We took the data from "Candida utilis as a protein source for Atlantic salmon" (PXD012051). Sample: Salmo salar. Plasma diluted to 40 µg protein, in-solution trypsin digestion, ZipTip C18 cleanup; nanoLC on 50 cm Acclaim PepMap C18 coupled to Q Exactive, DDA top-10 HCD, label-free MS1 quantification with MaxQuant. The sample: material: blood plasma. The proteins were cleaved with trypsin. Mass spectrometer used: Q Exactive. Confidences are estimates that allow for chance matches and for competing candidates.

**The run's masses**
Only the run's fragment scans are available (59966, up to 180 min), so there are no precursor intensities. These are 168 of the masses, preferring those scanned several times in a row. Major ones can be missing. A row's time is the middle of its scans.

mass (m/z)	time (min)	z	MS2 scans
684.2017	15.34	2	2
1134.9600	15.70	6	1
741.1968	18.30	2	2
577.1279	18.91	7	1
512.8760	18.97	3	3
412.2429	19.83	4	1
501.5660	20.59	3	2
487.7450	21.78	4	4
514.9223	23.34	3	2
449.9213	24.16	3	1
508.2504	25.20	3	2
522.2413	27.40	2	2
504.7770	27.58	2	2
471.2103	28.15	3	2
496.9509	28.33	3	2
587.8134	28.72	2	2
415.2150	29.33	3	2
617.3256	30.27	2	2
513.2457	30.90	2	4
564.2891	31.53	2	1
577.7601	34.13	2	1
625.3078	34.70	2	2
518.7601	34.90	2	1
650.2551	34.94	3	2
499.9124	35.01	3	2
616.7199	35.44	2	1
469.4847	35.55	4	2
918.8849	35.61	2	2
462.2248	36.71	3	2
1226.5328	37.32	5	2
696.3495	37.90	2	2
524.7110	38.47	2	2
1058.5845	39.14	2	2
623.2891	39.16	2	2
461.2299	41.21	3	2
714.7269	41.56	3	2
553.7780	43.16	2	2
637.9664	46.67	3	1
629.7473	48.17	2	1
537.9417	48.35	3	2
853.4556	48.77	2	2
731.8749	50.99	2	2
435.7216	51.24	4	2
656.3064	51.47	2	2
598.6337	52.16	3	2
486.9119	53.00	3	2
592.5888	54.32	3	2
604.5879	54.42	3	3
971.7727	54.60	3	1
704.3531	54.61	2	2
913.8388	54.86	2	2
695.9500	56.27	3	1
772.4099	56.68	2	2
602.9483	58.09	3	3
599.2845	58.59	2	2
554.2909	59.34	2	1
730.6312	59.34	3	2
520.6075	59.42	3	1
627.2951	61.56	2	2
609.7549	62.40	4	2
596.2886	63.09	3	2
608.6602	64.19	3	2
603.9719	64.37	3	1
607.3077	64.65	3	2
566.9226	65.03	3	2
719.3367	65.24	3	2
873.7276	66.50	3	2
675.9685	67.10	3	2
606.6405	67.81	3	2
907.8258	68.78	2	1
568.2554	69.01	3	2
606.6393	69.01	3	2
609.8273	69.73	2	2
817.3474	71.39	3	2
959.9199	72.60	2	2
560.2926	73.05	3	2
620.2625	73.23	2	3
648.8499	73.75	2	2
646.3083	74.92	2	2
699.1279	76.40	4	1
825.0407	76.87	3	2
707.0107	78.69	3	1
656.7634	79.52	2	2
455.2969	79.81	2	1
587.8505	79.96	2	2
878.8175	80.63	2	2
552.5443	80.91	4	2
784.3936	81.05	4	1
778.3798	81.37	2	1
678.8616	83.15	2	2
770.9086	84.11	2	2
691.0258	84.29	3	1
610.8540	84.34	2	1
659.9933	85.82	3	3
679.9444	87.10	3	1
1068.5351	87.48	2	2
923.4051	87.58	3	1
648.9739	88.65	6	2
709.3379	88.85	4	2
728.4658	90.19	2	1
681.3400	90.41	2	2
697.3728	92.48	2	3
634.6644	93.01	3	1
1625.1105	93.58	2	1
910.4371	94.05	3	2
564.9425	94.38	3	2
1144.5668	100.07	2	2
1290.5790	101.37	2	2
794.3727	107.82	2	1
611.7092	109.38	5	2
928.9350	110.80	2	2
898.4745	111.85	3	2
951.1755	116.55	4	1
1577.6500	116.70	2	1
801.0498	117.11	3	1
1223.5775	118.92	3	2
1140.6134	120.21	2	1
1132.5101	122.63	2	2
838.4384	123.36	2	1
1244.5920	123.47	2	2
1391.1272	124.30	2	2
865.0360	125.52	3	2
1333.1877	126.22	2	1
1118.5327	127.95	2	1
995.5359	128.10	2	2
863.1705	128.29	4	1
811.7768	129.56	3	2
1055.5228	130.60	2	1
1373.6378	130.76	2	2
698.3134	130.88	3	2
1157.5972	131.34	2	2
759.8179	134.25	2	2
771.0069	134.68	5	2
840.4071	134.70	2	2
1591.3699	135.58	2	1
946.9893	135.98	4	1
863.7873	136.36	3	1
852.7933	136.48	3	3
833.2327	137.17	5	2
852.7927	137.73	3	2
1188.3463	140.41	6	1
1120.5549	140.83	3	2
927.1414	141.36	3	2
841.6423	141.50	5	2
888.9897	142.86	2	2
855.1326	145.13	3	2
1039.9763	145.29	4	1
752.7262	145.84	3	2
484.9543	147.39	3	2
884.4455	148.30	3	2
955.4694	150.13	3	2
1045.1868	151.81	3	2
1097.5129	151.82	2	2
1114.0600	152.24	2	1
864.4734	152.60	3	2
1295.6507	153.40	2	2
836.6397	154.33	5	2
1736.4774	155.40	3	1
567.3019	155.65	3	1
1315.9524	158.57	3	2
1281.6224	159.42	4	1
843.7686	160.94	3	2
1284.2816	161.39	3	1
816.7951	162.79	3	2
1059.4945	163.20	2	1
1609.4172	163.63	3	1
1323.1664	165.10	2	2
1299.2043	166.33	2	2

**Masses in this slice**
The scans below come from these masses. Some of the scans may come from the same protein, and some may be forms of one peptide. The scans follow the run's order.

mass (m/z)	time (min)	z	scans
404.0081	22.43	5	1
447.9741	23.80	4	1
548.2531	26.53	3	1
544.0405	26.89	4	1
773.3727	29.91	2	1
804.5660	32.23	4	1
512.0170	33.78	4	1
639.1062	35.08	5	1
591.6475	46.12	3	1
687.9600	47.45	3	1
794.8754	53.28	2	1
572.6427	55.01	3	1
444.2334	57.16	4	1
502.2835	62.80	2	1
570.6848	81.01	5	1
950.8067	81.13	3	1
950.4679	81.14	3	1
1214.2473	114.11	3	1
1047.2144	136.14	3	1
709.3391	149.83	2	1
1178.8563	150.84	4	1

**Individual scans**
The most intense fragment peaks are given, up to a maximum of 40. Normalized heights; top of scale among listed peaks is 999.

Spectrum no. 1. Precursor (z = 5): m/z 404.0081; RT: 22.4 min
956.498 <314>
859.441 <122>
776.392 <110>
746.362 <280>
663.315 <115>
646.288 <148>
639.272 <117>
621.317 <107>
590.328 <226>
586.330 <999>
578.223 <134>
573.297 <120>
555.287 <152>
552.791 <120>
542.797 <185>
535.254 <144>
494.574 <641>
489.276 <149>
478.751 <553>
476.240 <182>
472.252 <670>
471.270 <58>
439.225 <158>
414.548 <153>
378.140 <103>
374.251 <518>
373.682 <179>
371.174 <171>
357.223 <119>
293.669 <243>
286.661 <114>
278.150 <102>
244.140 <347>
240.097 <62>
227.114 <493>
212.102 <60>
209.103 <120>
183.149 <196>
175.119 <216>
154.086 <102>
Possible identities:
1. SRIDTQAC[+57.0215]KPLC[+57.0215]PDKAR (very high, 99%)
Source protein: Alpha-2-HS-glycoprotein 1 (ahsg1, A0A1S3KKE9)
Peak annotations:
175.119 y1
374.251 y3
489.276 y4
586.330 y5
293.669 y5^2+
746.362 y6
373.682 y6^2+
859.441 y7
956.498 y8
478.751 y8^2+
542.797 y9^2+
439.225 y11^3+
244.140 b2
357.223 b3
472.252 b4
573.297 b5
471.270 y4-18
227.114 b2-17
555.287 b5-18
278.150 b5-18^2+
371.174 internal PLC[+57.0215]

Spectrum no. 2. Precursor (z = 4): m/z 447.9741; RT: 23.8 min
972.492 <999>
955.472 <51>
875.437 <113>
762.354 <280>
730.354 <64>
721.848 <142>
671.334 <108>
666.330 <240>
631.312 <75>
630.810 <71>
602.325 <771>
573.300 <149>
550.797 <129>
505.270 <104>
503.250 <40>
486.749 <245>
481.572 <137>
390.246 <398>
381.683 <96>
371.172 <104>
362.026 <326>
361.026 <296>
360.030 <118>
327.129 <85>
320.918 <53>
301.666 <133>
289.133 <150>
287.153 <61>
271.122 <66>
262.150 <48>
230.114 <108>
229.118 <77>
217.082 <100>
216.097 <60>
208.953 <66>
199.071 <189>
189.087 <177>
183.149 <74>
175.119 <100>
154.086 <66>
Possible identities: no peptide assigned

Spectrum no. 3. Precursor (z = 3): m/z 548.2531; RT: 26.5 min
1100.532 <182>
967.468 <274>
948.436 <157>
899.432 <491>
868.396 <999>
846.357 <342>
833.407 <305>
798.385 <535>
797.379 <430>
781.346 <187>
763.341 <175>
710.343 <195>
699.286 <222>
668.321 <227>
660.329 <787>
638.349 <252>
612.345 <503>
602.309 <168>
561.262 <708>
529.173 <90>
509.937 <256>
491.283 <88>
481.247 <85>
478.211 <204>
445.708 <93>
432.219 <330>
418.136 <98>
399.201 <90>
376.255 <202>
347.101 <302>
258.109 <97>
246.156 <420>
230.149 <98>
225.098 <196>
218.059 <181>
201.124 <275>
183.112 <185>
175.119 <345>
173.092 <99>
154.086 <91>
Possible identities:
1. SC[+57.0215]SHAGVFHVEGEAR (very high, 99%)
Source protein: CD44 antigen (LOC106561308, A0A1S3KPF0)
Peak annotations:
175.119 y1
246.156 y2
432.219 y4
561.262 y5
660.329 y6
399.201 y7^2+
699.286 b7
846.357 b8
258.109 internal GEA

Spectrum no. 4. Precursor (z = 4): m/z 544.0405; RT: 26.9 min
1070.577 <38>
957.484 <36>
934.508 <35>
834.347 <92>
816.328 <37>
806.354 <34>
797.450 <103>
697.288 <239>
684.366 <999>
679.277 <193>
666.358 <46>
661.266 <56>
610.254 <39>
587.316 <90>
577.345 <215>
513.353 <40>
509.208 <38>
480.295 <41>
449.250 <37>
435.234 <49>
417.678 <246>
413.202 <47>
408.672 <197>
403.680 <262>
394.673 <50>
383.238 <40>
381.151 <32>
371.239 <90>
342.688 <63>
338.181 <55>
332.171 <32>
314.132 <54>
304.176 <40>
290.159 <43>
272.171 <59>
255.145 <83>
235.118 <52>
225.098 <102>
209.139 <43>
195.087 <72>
Possible identities:
1. HSLPPHPTHVLGEGHPPHVK (high, 90%)
Source protein: Alpha-2-HS-glycoprotein 1 (ahsg1, A0A1S3KKE9)
Peak annotations:
383.238 y3
480.295 y4
577.345 y5
957.484 y9
1070.577 y10
225.098 b2
338.181 b3
435.234 b4
Probable second peptide in the scan: HGGEQTSHIPSEVPR (3+), giving b2 195.087, y2 272.171, y3 371.239, b4 381.151, b5 509.208, y5 587.316, b6 610.254, y6 684.366, b7 697.288, y7 797.450, b8 834.347, y8 934.508

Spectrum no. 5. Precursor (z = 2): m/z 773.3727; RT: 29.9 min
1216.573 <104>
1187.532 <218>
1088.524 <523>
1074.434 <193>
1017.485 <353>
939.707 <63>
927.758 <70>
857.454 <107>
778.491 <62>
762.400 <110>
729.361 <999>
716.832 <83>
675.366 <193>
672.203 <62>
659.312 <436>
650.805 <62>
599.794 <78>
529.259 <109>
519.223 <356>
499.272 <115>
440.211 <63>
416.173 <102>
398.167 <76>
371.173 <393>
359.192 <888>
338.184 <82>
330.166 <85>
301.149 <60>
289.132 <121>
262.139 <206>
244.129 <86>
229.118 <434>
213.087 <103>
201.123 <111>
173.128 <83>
Possible identities:
1. IDTQAC[+57.0215]KPLC[+57.0215]PDK (very high, 99%)
Source protein: Alpha-2-HS-glycoprotein 1 (ahsg1, A0A1S3KKE9)
Peak annotations:
262.139 y2
359.192 y3
519.223 y4
729.361 y6
857.454 y7
1017.485 y8
1088.524 y9
1216.573 y10
659.312 y11^2+
716.832 y12^2+
229.118 b2
330.166 b3
529.259 b5
244.129 y2-18
599.794 y10-18^2+
650.805 y11-17^2+
440.211 b4-18
201.123 a2
213.087 internal PD
289.132 internal C[+57.0215]K
301.149 internal TQA
371.173 internal PLC[+57.0215]
499.272 internal C[+57.0215]KPL

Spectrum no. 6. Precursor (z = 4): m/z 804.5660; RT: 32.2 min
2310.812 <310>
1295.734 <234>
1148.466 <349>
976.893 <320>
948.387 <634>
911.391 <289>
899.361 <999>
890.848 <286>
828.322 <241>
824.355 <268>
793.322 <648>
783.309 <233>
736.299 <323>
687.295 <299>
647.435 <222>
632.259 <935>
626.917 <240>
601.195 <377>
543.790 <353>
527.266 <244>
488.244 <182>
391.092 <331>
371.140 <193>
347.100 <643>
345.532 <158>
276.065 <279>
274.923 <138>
Possible identities:
1. QVC[+57.0215]DDIDEC[+57.0215]QGPPDNGGC[+57.0215]TANSHC[+57.0215]HNTR isolated at M+1 (moderate, 80%)
2. QVC[+57.0215]DDIDEC[+57.0215]QGPPDN[+0.9840]GGC[+57.0215]TANSHC[+57.0215]HNTR (very low, 5%)
Either deamidation, or the instrument picked a heavier isotope.
Source protein: Thrombospondin-4a (thbs4a, A0A1S3PF42)
Peak annotations, assuming the first:
527.266 y4
687.295 y5
824.355 y6
911.391 y7
736.299 y13^2+
793.322 y14^2+
899.361 y16^2+
632.259 y17^3+
890.848 y16-17^2+
371.140 b3-17
601.195 b5-17
828.322 b7-18
276.065 internal C[+57.0215]D
391.092 internal C[+57.0215]DD

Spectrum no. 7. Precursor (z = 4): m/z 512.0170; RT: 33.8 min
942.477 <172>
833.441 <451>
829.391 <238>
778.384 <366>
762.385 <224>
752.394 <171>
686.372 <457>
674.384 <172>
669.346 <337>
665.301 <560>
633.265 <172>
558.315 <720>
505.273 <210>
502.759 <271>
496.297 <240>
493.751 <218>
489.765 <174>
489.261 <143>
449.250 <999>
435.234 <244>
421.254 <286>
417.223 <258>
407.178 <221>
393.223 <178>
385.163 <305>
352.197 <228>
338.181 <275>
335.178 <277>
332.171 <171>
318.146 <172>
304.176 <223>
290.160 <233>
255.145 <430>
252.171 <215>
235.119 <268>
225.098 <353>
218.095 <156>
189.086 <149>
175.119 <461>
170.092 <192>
Compared with scan 4, this peptide measures about 128.09 Da lighter. Shared peaks include that scan's b2, b3 and b4. Shifted by that mass: that scan's y3 to 255.145 (y2 here), y4 to 352.197 (y3 here), y5 to 449.250 (y4 here), y9 to 829.391 (y8 here), y10 to 942.477 (y9 here).
Possible identities:
1. HSLPPHPTHVLGEGHPPHV (very high, 99%)
Source protein: Alpha-2-HS-glycoprotein 1 (ahsg1, A0A1S3KKE9)
Peak annotations:
255.145 y2
352.197 y3
449.250 y4
829.391 y8
942.477 y9
225.098 b2
338.181 b3
435.234 b4
669.346 b6
335.178 b6^2+
502.759 b9^2+
417.223 b4-18
493.751 b9-18^2+
332.171 internal PPH

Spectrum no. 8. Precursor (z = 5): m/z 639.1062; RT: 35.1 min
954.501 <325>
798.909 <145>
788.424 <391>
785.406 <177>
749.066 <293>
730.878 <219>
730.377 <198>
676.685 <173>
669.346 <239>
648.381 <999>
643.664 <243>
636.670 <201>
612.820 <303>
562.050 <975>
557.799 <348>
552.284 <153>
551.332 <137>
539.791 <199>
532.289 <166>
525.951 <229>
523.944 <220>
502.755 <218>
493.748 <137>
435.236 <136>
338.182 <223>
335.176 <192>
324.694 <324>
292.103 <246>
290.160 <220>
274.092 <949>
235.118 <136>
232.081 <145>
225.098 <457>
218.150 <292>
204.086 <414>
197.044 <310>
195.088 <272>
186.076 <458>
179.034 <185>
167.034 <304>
Possible identities: none found

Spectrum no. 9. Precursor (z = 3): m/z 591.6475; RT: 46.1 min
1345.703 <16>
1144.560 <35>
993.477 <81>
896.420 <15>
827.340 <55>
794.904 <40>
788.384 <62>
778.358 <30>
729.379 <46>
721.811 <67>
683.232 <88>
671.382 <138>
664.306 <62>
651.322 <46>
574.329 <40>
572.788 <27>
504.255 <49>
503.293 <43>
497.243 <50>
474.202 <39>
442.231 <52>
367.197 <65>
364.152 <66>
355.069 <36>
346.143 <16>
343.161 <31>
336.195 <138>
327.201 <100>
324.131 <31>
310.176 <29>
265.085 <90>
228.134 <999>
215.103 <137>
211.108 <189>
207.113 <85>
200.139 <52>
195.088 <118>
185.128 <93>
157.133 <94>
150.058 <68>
Possible identities:
1. LAMLSINNKHFHGYK (very high, 99%)
Source protein: Alpha-2-HS-glycoprotein 1 (ahsg1, A0A1S3KKE9)
Peak annotations:
310.176 y2
367.197 y3
504.255 y4
651.322 y5
788.384 y6
1144.560 y9
572.788 y9^2+
729.379 y12^2+
794.904 y13^2+
185.128 b2
157.133 a2

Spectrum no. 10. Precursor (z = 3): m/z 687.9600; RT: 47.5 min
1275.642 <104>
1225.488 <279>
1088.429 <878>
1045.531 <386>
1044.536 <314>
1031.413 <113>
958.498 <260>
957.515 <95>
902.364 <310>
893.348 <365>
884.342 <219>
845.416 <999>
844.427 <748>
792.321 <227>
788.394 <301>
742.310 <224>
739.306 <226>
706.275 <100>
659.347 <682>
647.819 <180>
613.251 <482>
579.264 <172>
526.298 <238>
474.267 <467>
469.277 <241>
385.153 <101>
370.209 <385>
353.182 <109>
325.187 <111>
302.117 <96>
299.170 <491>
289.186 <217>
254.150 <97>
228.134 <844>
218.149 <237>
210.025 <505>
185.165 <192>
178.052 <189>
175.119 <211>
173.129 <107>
Possible identities:
1. FKDSTAGEHGEYC[+57.0215]WSMR isolated at M+1 (very high, 99%)
Source protein: Secreted protein (LOC123726114, A0ABM3CPU3)
Peak annotations:
175.119 y1
579.264 y4
739.306 y5
902.364 y6
1031.413 y7
1088.429 y8
1225.488 y9
613.251 y9^2+
706.275 y11^2+
792.321 y13^2+
893.348 y15^2+
884.342 y6-18

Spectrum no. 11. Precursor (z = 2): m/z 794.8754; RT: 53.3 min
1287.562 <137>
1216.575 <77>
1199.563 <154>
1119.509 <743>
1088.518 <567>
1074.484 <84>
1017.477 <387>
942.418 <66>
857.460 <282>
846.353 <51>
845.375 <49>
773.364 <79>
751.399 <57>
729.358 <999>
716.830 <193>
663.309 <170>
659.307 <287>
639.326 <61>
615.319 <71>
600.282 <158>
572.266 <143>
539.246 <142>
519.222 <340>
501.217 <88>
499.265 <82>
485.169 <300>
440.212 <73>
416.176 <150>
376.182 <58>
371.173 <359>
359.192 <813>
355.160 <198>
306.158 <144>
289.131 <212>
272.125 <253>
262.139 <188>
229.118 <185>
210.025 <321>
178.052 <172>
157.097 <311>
Against scan 5, this peptide measures about 43.01 Da heavier. Shared peaks include that scan's y3, y4, y6, y7, y8, y9, y10 and y12^2+. Shifted by that mass: scan 5's b2 to 272.125, b5 to 572.266.
Possible identities:
1. [+43.0058]-IDTQAC[+57.0215]KPLC[+57.0215]PDK (high, 90%)
Source protein: Alpha-2-HS-glycoprotein 1 (ahsg1, A0A1S3KKE9)
Peak annotations:
262.139 y2
359.192 y3
519.222 y4
729.358 y6
857.460 y7
1017.477 y8
1088.518 y9
1216.575 y10
716.830 y12^2+
157.097 b1
272.125 b2
572.266 b5
600.282 y10-17^2+
355.160 b3-18
289.131 internal C[+57.0215]K
371.173 internal PLC[+57.0215]
416.176 internal DTQA
499.265 internal C[+57.0215]KPL

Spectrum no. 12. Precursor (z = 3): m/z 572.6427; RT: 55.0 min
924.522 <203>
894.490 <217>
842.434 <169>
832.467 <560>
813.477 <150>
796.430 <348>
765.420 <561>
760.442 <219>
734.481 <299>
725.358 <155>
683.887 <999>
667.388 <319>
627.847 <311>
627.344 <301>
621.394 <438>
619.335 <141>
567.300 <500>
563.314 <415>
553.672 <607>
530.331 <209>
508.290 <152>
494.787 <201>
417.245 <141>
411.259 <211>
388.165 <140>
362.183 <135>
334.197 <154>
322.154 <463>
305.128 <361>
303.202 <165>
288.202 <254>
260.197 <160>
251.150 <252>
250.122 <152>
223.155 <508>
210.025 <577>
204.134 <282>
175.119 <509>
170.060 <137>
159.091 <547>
Possible identities:
1. WYLQHRPQVGYIR (very high, 99%)
Source protein: Thrombospondin-4a (thbs4a, A0A1S3PF42)
Peak annotations:
175.119 y1
288.202 y2
508.290 y4
832.467 y7
494.787 y8^2+
563.314 y9^2+
627.344 y10^2+
683.887 y11^2+
765.420 y12^2+
322.154 a2
159.091 imm W
627.847 y10^2+ isotope

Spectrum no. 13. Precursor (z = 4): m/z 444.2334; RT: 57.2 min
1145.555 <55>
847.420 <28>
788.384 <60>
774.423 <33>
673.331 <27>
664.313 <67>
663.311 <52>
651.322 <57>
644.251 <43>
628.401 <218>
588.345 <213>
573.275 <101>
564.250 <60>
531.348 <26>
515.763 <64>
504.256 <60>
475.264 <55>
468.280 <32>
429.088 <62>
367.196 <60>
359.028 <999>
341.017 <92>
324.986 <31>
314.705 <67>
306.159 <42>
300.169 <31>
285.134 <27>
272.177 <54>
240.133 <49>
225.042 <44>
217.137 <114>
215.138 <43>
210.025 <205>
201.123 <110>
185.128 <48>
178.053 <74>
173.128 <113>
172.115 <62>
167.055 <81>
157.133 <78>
Compared with scan 9, this peptide measures about 0.98 Da heavier. Shared peaks include scan 9's b2, y3, y4, y5 and y6. Shifted by that mass, divided by the ion's charge: scan 9's y9 to 1145.555, y9^2+ to 573.275.
Possible identities:
1. LAMLSIN[+0.9840]NKHFHGYK (high, 85%)
2. LAMLSINN[+0.9840]KHFHGYK (very low, 5%)
Source protein: Alpha-2-HS-glycoprotein 1 (ahsg1, A0A1S3KKE9)
Peak annotations, assuming the first:
367.196 y3
504.256 y4
651.322 y5
788.384 y6
306.159 y7^3+
515.763 y8^2+
1145.555 y9
573.275 y9^2+
673.331 y11^2+
185.128 b2
157.133 a2

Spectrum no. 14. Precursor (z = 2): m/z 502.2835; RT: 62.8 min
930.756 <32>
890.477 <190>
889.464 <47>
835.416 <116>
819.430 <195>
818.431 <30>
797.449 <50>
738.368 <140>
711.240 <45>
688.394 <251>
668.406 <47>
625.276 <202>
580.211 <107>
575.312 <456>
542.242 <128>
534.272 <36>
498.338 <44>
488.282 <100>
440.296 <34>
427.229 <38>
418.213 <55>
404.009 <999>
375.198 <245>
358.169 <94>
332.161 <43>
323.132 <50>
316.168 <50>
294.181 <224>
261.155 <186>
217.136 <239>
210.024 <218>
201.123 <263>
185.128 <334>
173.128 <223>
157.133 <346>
Possible identities:
1. LAMLSINNK (very high, 99%)
Source protein: Alpha-2-HS-glycoprotein 1 (ahsg1, A0A1S3KKE9)
Peak annotations:
261.155 y2
375.198 y3
488.282 y4
575.312 y5
688.394 y6
819.430 y7
890.477 y8
185.128 b2
316.168 b3
358.169 y3-17
157.133 a2
173.128 internal LS-28
201.123 internal LS
332.161 internal MLS

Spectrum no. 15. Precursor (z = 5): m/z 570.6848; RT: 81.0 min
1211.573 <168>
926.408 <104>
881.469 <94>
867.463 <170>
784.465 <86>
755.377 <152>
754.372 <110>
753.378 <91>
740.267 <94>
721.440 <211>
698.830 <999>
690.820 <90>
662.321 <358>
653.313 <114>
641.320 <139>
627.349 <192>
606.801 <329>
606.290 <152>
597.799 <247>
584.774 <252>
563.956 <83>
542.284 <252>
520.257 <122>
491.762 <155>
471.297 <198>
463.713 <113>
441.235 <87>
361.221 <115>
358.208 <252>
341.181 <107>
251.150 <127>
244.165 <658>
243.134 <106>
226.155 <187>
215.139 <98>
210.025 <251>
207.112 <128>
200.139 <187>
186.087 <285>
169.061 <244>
Possible identities:
1. GQSDC[+57.0215]KLHLELDLQETTC[+57.0215]HIINPK (very high, 99%)
Source protein: Alpha-2-HS-glycoprotein 1 (ahsg1, A0A1S3KKE9)
Peak annotations:
244.165 y2
358.208 y3
471.297 y4
721.440 y6
361.221 y6^2+
881.469 y7
441.235 y7^2+
491.762 y8^2+
542.284 y9^2+
606.801 y10^2+
186.087 b2
926.408 b8
463.713 b8^2+
520.257 b9^2+
584.774 b10^2+
641.320 b11^2+
698.830 b12^2+
755.377 b13^2+
226.155 y2-18
341.181 y3-17
597.799 y10-18^2+
662.321 y11-17^2+
169.061 b2-17
215.139 internal LE-28
243.134 internal LE
251.150 internal LH

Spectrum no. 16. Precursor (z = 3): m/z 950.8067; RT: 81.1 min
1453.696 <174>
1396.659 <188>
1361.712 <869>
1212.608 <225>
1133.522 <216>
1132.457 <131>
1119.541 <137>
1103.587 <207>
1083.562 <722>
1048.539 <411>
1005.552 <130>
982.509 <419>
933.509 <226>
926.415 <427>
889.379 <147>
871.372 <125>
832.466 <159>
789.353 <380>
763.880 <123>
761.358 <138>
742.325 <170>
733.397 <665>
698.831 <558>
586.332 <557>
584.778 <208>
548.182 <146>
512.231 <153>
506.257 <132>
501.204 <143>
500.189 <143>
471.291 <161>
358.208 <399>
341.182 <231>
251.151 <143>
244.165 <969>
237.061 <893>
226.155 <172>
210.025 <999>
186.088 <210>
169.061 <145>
Possible identities:
1. GQSDC[+57.0215]KLHLELDLQETTC[+57.0215]HIINPK isolated at M+1 (very high, 99%)
Source protein: Alpha-2-HS-glycoprotein 1 (ahsg1, A0A1S3KKE9)
Peak annotations:
244.165 y2
358.208 y3
471.291 y4
982.509 y8
1083.562 y9
1212.608 y10
186.088 b2
548.182 b5
789.353 b7
926.415 b8
584.778 b10^2+
1396.659 b12
698.831 b12^2+
1133.522 b19^2+
226.155 y2-18
341.182 y3-17
169.061 b2-17
761.358 a7
251.151 internal LH
500.189 internal TTC[+57.0215]H
512.231 internal TC[+57.0215]HI

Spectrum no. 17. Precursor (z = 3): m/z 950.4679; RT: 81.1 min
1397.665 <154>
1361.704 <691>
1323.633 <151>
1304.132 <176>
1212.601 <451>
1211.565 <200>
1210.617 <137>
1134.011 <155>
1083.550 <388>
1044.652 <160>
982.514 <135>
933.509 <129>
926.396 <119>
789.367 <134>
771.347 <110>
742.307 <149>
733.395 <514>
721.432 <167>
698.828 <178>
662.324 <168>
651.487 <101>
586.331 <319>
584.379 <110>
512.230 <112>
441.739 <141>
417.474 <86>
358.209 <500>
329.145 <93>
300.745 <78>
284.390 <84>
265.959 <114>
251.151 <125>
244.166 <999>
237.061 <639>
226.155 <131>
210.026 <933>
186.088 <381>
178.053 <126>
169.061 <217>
Same neutral mass as scan 15, at another charge and at about the same time. Shared peaks include that scan's b2, b12^2+, y2, y3 and y6.
Possible identities:
1. GQSDC[+57.0215]KLHLELDLQETTC[+57.0215]HIINPK (high, 90%)
Source protein: Alpha-2-HS-glycoprotein 1 (ahsg1, A0A1S3KKE9)
Peak annotations:
244.166 y2
358.209 y3
584.379 y5
721.432 y6
982.514 y8
1083.550 y9
1212.601 y10
186.088 b2
789.367 b7
698.828 b12^2+
226.155 y2-18
1323.633 y11-17
662.324 y11-17^2+
169.061 b2-17
771.347 b7-18
251.151 internal LH
512.230 internal TC[+57.0215]HI

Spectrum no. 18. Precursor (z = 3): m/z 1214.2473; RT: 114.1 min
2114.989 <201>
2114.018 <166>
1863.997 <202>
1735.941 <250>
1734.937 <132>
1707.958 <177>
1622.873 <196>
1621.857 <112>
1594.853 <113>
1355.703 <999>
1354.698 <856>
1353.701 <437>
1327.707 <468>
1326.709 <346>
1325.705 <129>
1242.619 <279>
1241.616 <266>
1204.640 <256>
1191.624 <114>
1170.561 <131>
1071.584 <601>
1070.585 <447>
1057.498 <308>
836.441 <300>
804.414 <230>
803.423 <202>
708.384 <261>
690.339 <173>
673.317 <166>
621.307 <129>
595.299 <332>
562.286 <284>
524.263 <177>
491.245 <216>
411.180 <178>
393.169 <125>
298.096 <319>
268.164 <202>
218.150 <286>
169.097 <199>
Possible identities:
1. HC[+57.0215]ILAIQPDTEFTPPELDASSFHMRPELC[+57.0215]TK (low, 40%)
Peak annotations:
2114.989 y18
298.096 b2
411.180 b3
524.263 b4
595.299 b5
708.384 b6
836.441 b7
393.169 b3-18

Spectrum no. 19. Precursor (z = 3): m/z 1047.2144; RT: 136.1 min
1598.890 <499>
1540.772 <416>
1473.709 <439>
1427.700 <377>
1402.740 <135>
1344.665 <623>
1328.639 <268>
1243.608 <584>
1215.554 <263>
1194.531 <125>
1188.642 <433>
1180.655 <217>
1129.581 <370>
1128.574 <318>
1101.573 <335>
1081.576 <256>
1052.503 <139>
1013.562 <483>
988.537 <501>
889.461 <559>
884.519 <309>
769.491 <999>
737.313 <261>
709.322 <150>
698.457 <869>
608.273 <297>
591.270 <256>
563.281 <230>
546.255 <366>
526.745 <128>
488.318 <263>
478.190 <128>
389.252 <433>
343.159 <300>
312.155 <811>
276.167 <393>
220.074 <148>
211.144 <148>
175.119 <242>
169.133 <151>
Possible identities:
1. C[+57.0215]SPGESLIHAYIVLPVDVSLVNEDTLGLK isolated at M+1 (high, 90%)
Source protein: Secreted protein (LOC123726114, A0ABM3CPU3)
Peak annotations:
889.461 y8
988.537 y9
1188.642 y11
1402.740 y13
1598.890 y15
1052.503 b10
526.745 b10^2+
1215.554 b11
608.273 b11^2+
1328.639 b12
1427.700 b13
1540.772 b14
220.074 a2
312.155 internal PVD
343.159 internal VNE

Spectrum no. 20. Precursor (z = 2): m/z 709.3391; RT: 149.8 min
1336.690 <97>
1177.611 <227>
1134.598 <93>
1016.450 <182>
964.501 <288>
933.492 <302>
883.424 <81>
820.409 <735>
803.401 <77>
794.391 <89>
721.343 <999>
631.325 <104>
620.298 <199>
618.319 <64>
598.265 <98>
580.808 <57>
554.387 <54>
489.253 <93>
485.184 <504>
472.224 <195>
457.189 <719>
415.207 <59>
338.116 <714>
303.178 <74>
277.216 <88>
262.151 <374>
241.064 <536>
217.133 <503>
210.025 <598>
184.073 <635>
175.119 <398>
Possible identities:
1. C[+39.9949]PPFLVTMWQR (moderate, 75%)
Source protein: Secreted protein (LOC123726114, A0ABM3CPU3), if the peptide is right
Peak annotations:
175.119 y1
303.178 y2
489.253 y3
620.298 y4
721.343 y5
820.409 y6
933.492 y7
1177.611 y9
241.064 b2
338.116 b3
485.184 b4
598.265 b5
472.224 y3-17
580.808 y9-17^2+
457.189 a4

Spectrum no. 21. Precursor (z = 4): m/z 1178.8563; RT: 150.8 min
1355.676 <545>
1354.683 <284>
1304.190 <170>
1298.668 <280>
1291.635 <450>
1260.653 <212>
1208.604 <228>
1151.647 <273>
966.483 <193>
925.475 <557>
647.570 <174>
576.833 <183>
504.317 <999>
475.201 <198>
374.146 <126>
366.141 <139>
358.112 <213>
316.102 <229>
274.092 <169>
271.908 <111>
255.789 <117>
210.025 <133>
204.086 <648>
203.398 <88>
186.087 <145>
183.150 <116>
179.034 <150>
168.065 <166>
Possible identities: no reliable match

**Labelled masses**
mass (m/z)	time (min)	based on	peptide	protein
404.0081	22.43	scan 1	SRIDTQAC[+57.0215]KPLC[+57.0215]PDKAR	ahsg1
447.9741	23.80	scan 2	no label	-
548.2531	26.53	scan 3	SC[+57.0215]SHAGVFHVEGEAR	CD44 antigen (A0A1S3KPF0)
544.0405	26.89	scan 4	HSLPPHPTHVLGEGHPPHVK	ahsg1
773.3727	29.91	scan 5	IDTQAC[+57.0215]KPLC[+57.0215]PDK	ahsg1
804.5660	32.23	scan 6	QVC[+57.0215]DDIDEC[+57.0215]QGPPDNGGC[+57.0215]TANSHC[+57.0215]HNTR isolated at M+1 (uncertain)	thbs4a
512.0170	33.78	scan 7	HSLPPHPTHVLGEGHPPHV	ahsg1
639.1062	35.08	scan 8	no label	-
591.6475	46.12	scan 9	LAMLSINNKHFHGYK	ahsg1
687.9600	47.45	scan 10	FKDSTAGEHGEYC[+57.0215]WSMR isolated at M+1	Secreted protein (A0ABM3CPU3)
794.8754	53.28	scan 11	[+43.0058]-IDTQAC[+57.0215]KPLC[+57.0215]PDK	ahsg1
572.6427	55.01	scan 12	WYLQHRPQVGYIR	thbs4a
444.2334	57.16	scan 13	LAMLSIN[+0.9840]NKHFHGYK	ahsg1
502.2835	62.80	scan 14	LAMLSINNK	ahsg1
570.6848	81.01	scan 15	GQSDC[+57.0215]KLHLELDLQETTC[+57.0215]HIINPK	ahsg1
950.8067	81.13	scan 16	GQSDC[+57.0215]KLHLELDLQETTC[+57.0215]HIINPK isolated at M+1	ahsg1
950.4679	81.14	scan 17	GQSDC[+57.0215]KLHLELDLQETTC[+57.0215]HIINPK	ahsg1
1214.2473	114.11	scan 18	HC[+57.0215]ILAIQPDTEFTPPELDASSFHMRPELC[+57.0215]TK (only a guess)	-
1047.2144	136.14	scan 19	C[+57.0215]SPGESLIHAYIVLPVDVSLVNEDTLGLK isolated at M+1	Secreted protein (A0ABM3CPU3)
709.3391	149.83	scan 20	C[+39.9949]PPFLVTMWQR (uncertain)	Secreted protein (A0ABM3CPU3), if the peptide is right
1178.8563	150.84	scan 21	no label	-

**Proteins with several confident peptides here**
- Scans 1, 4, 5, 7, 9, 11, 13, 14, 15, 16 and 17: 7 peptides of Alpha-2-HS-glycoprotein 1 (ahsg1, A0A1S3KKE9). These scans cover residues 47-61, 75-98, 219-235 and 377-396 of its 397 residues.
- Scans 6 and 12: 2 peptides of Thrombospondin-4a (thbs4a, A0A1S3PF42). These scans cover residues 364-391 and 872-884 of its 946 residues.
- Scans 10 and 19: 2 peptides of Secreted protein (LOC123726114, A0ABM3CPU3). These scans cover residues 73-89 and 92-120 of its 194 residues. Scan 20 may belong here too.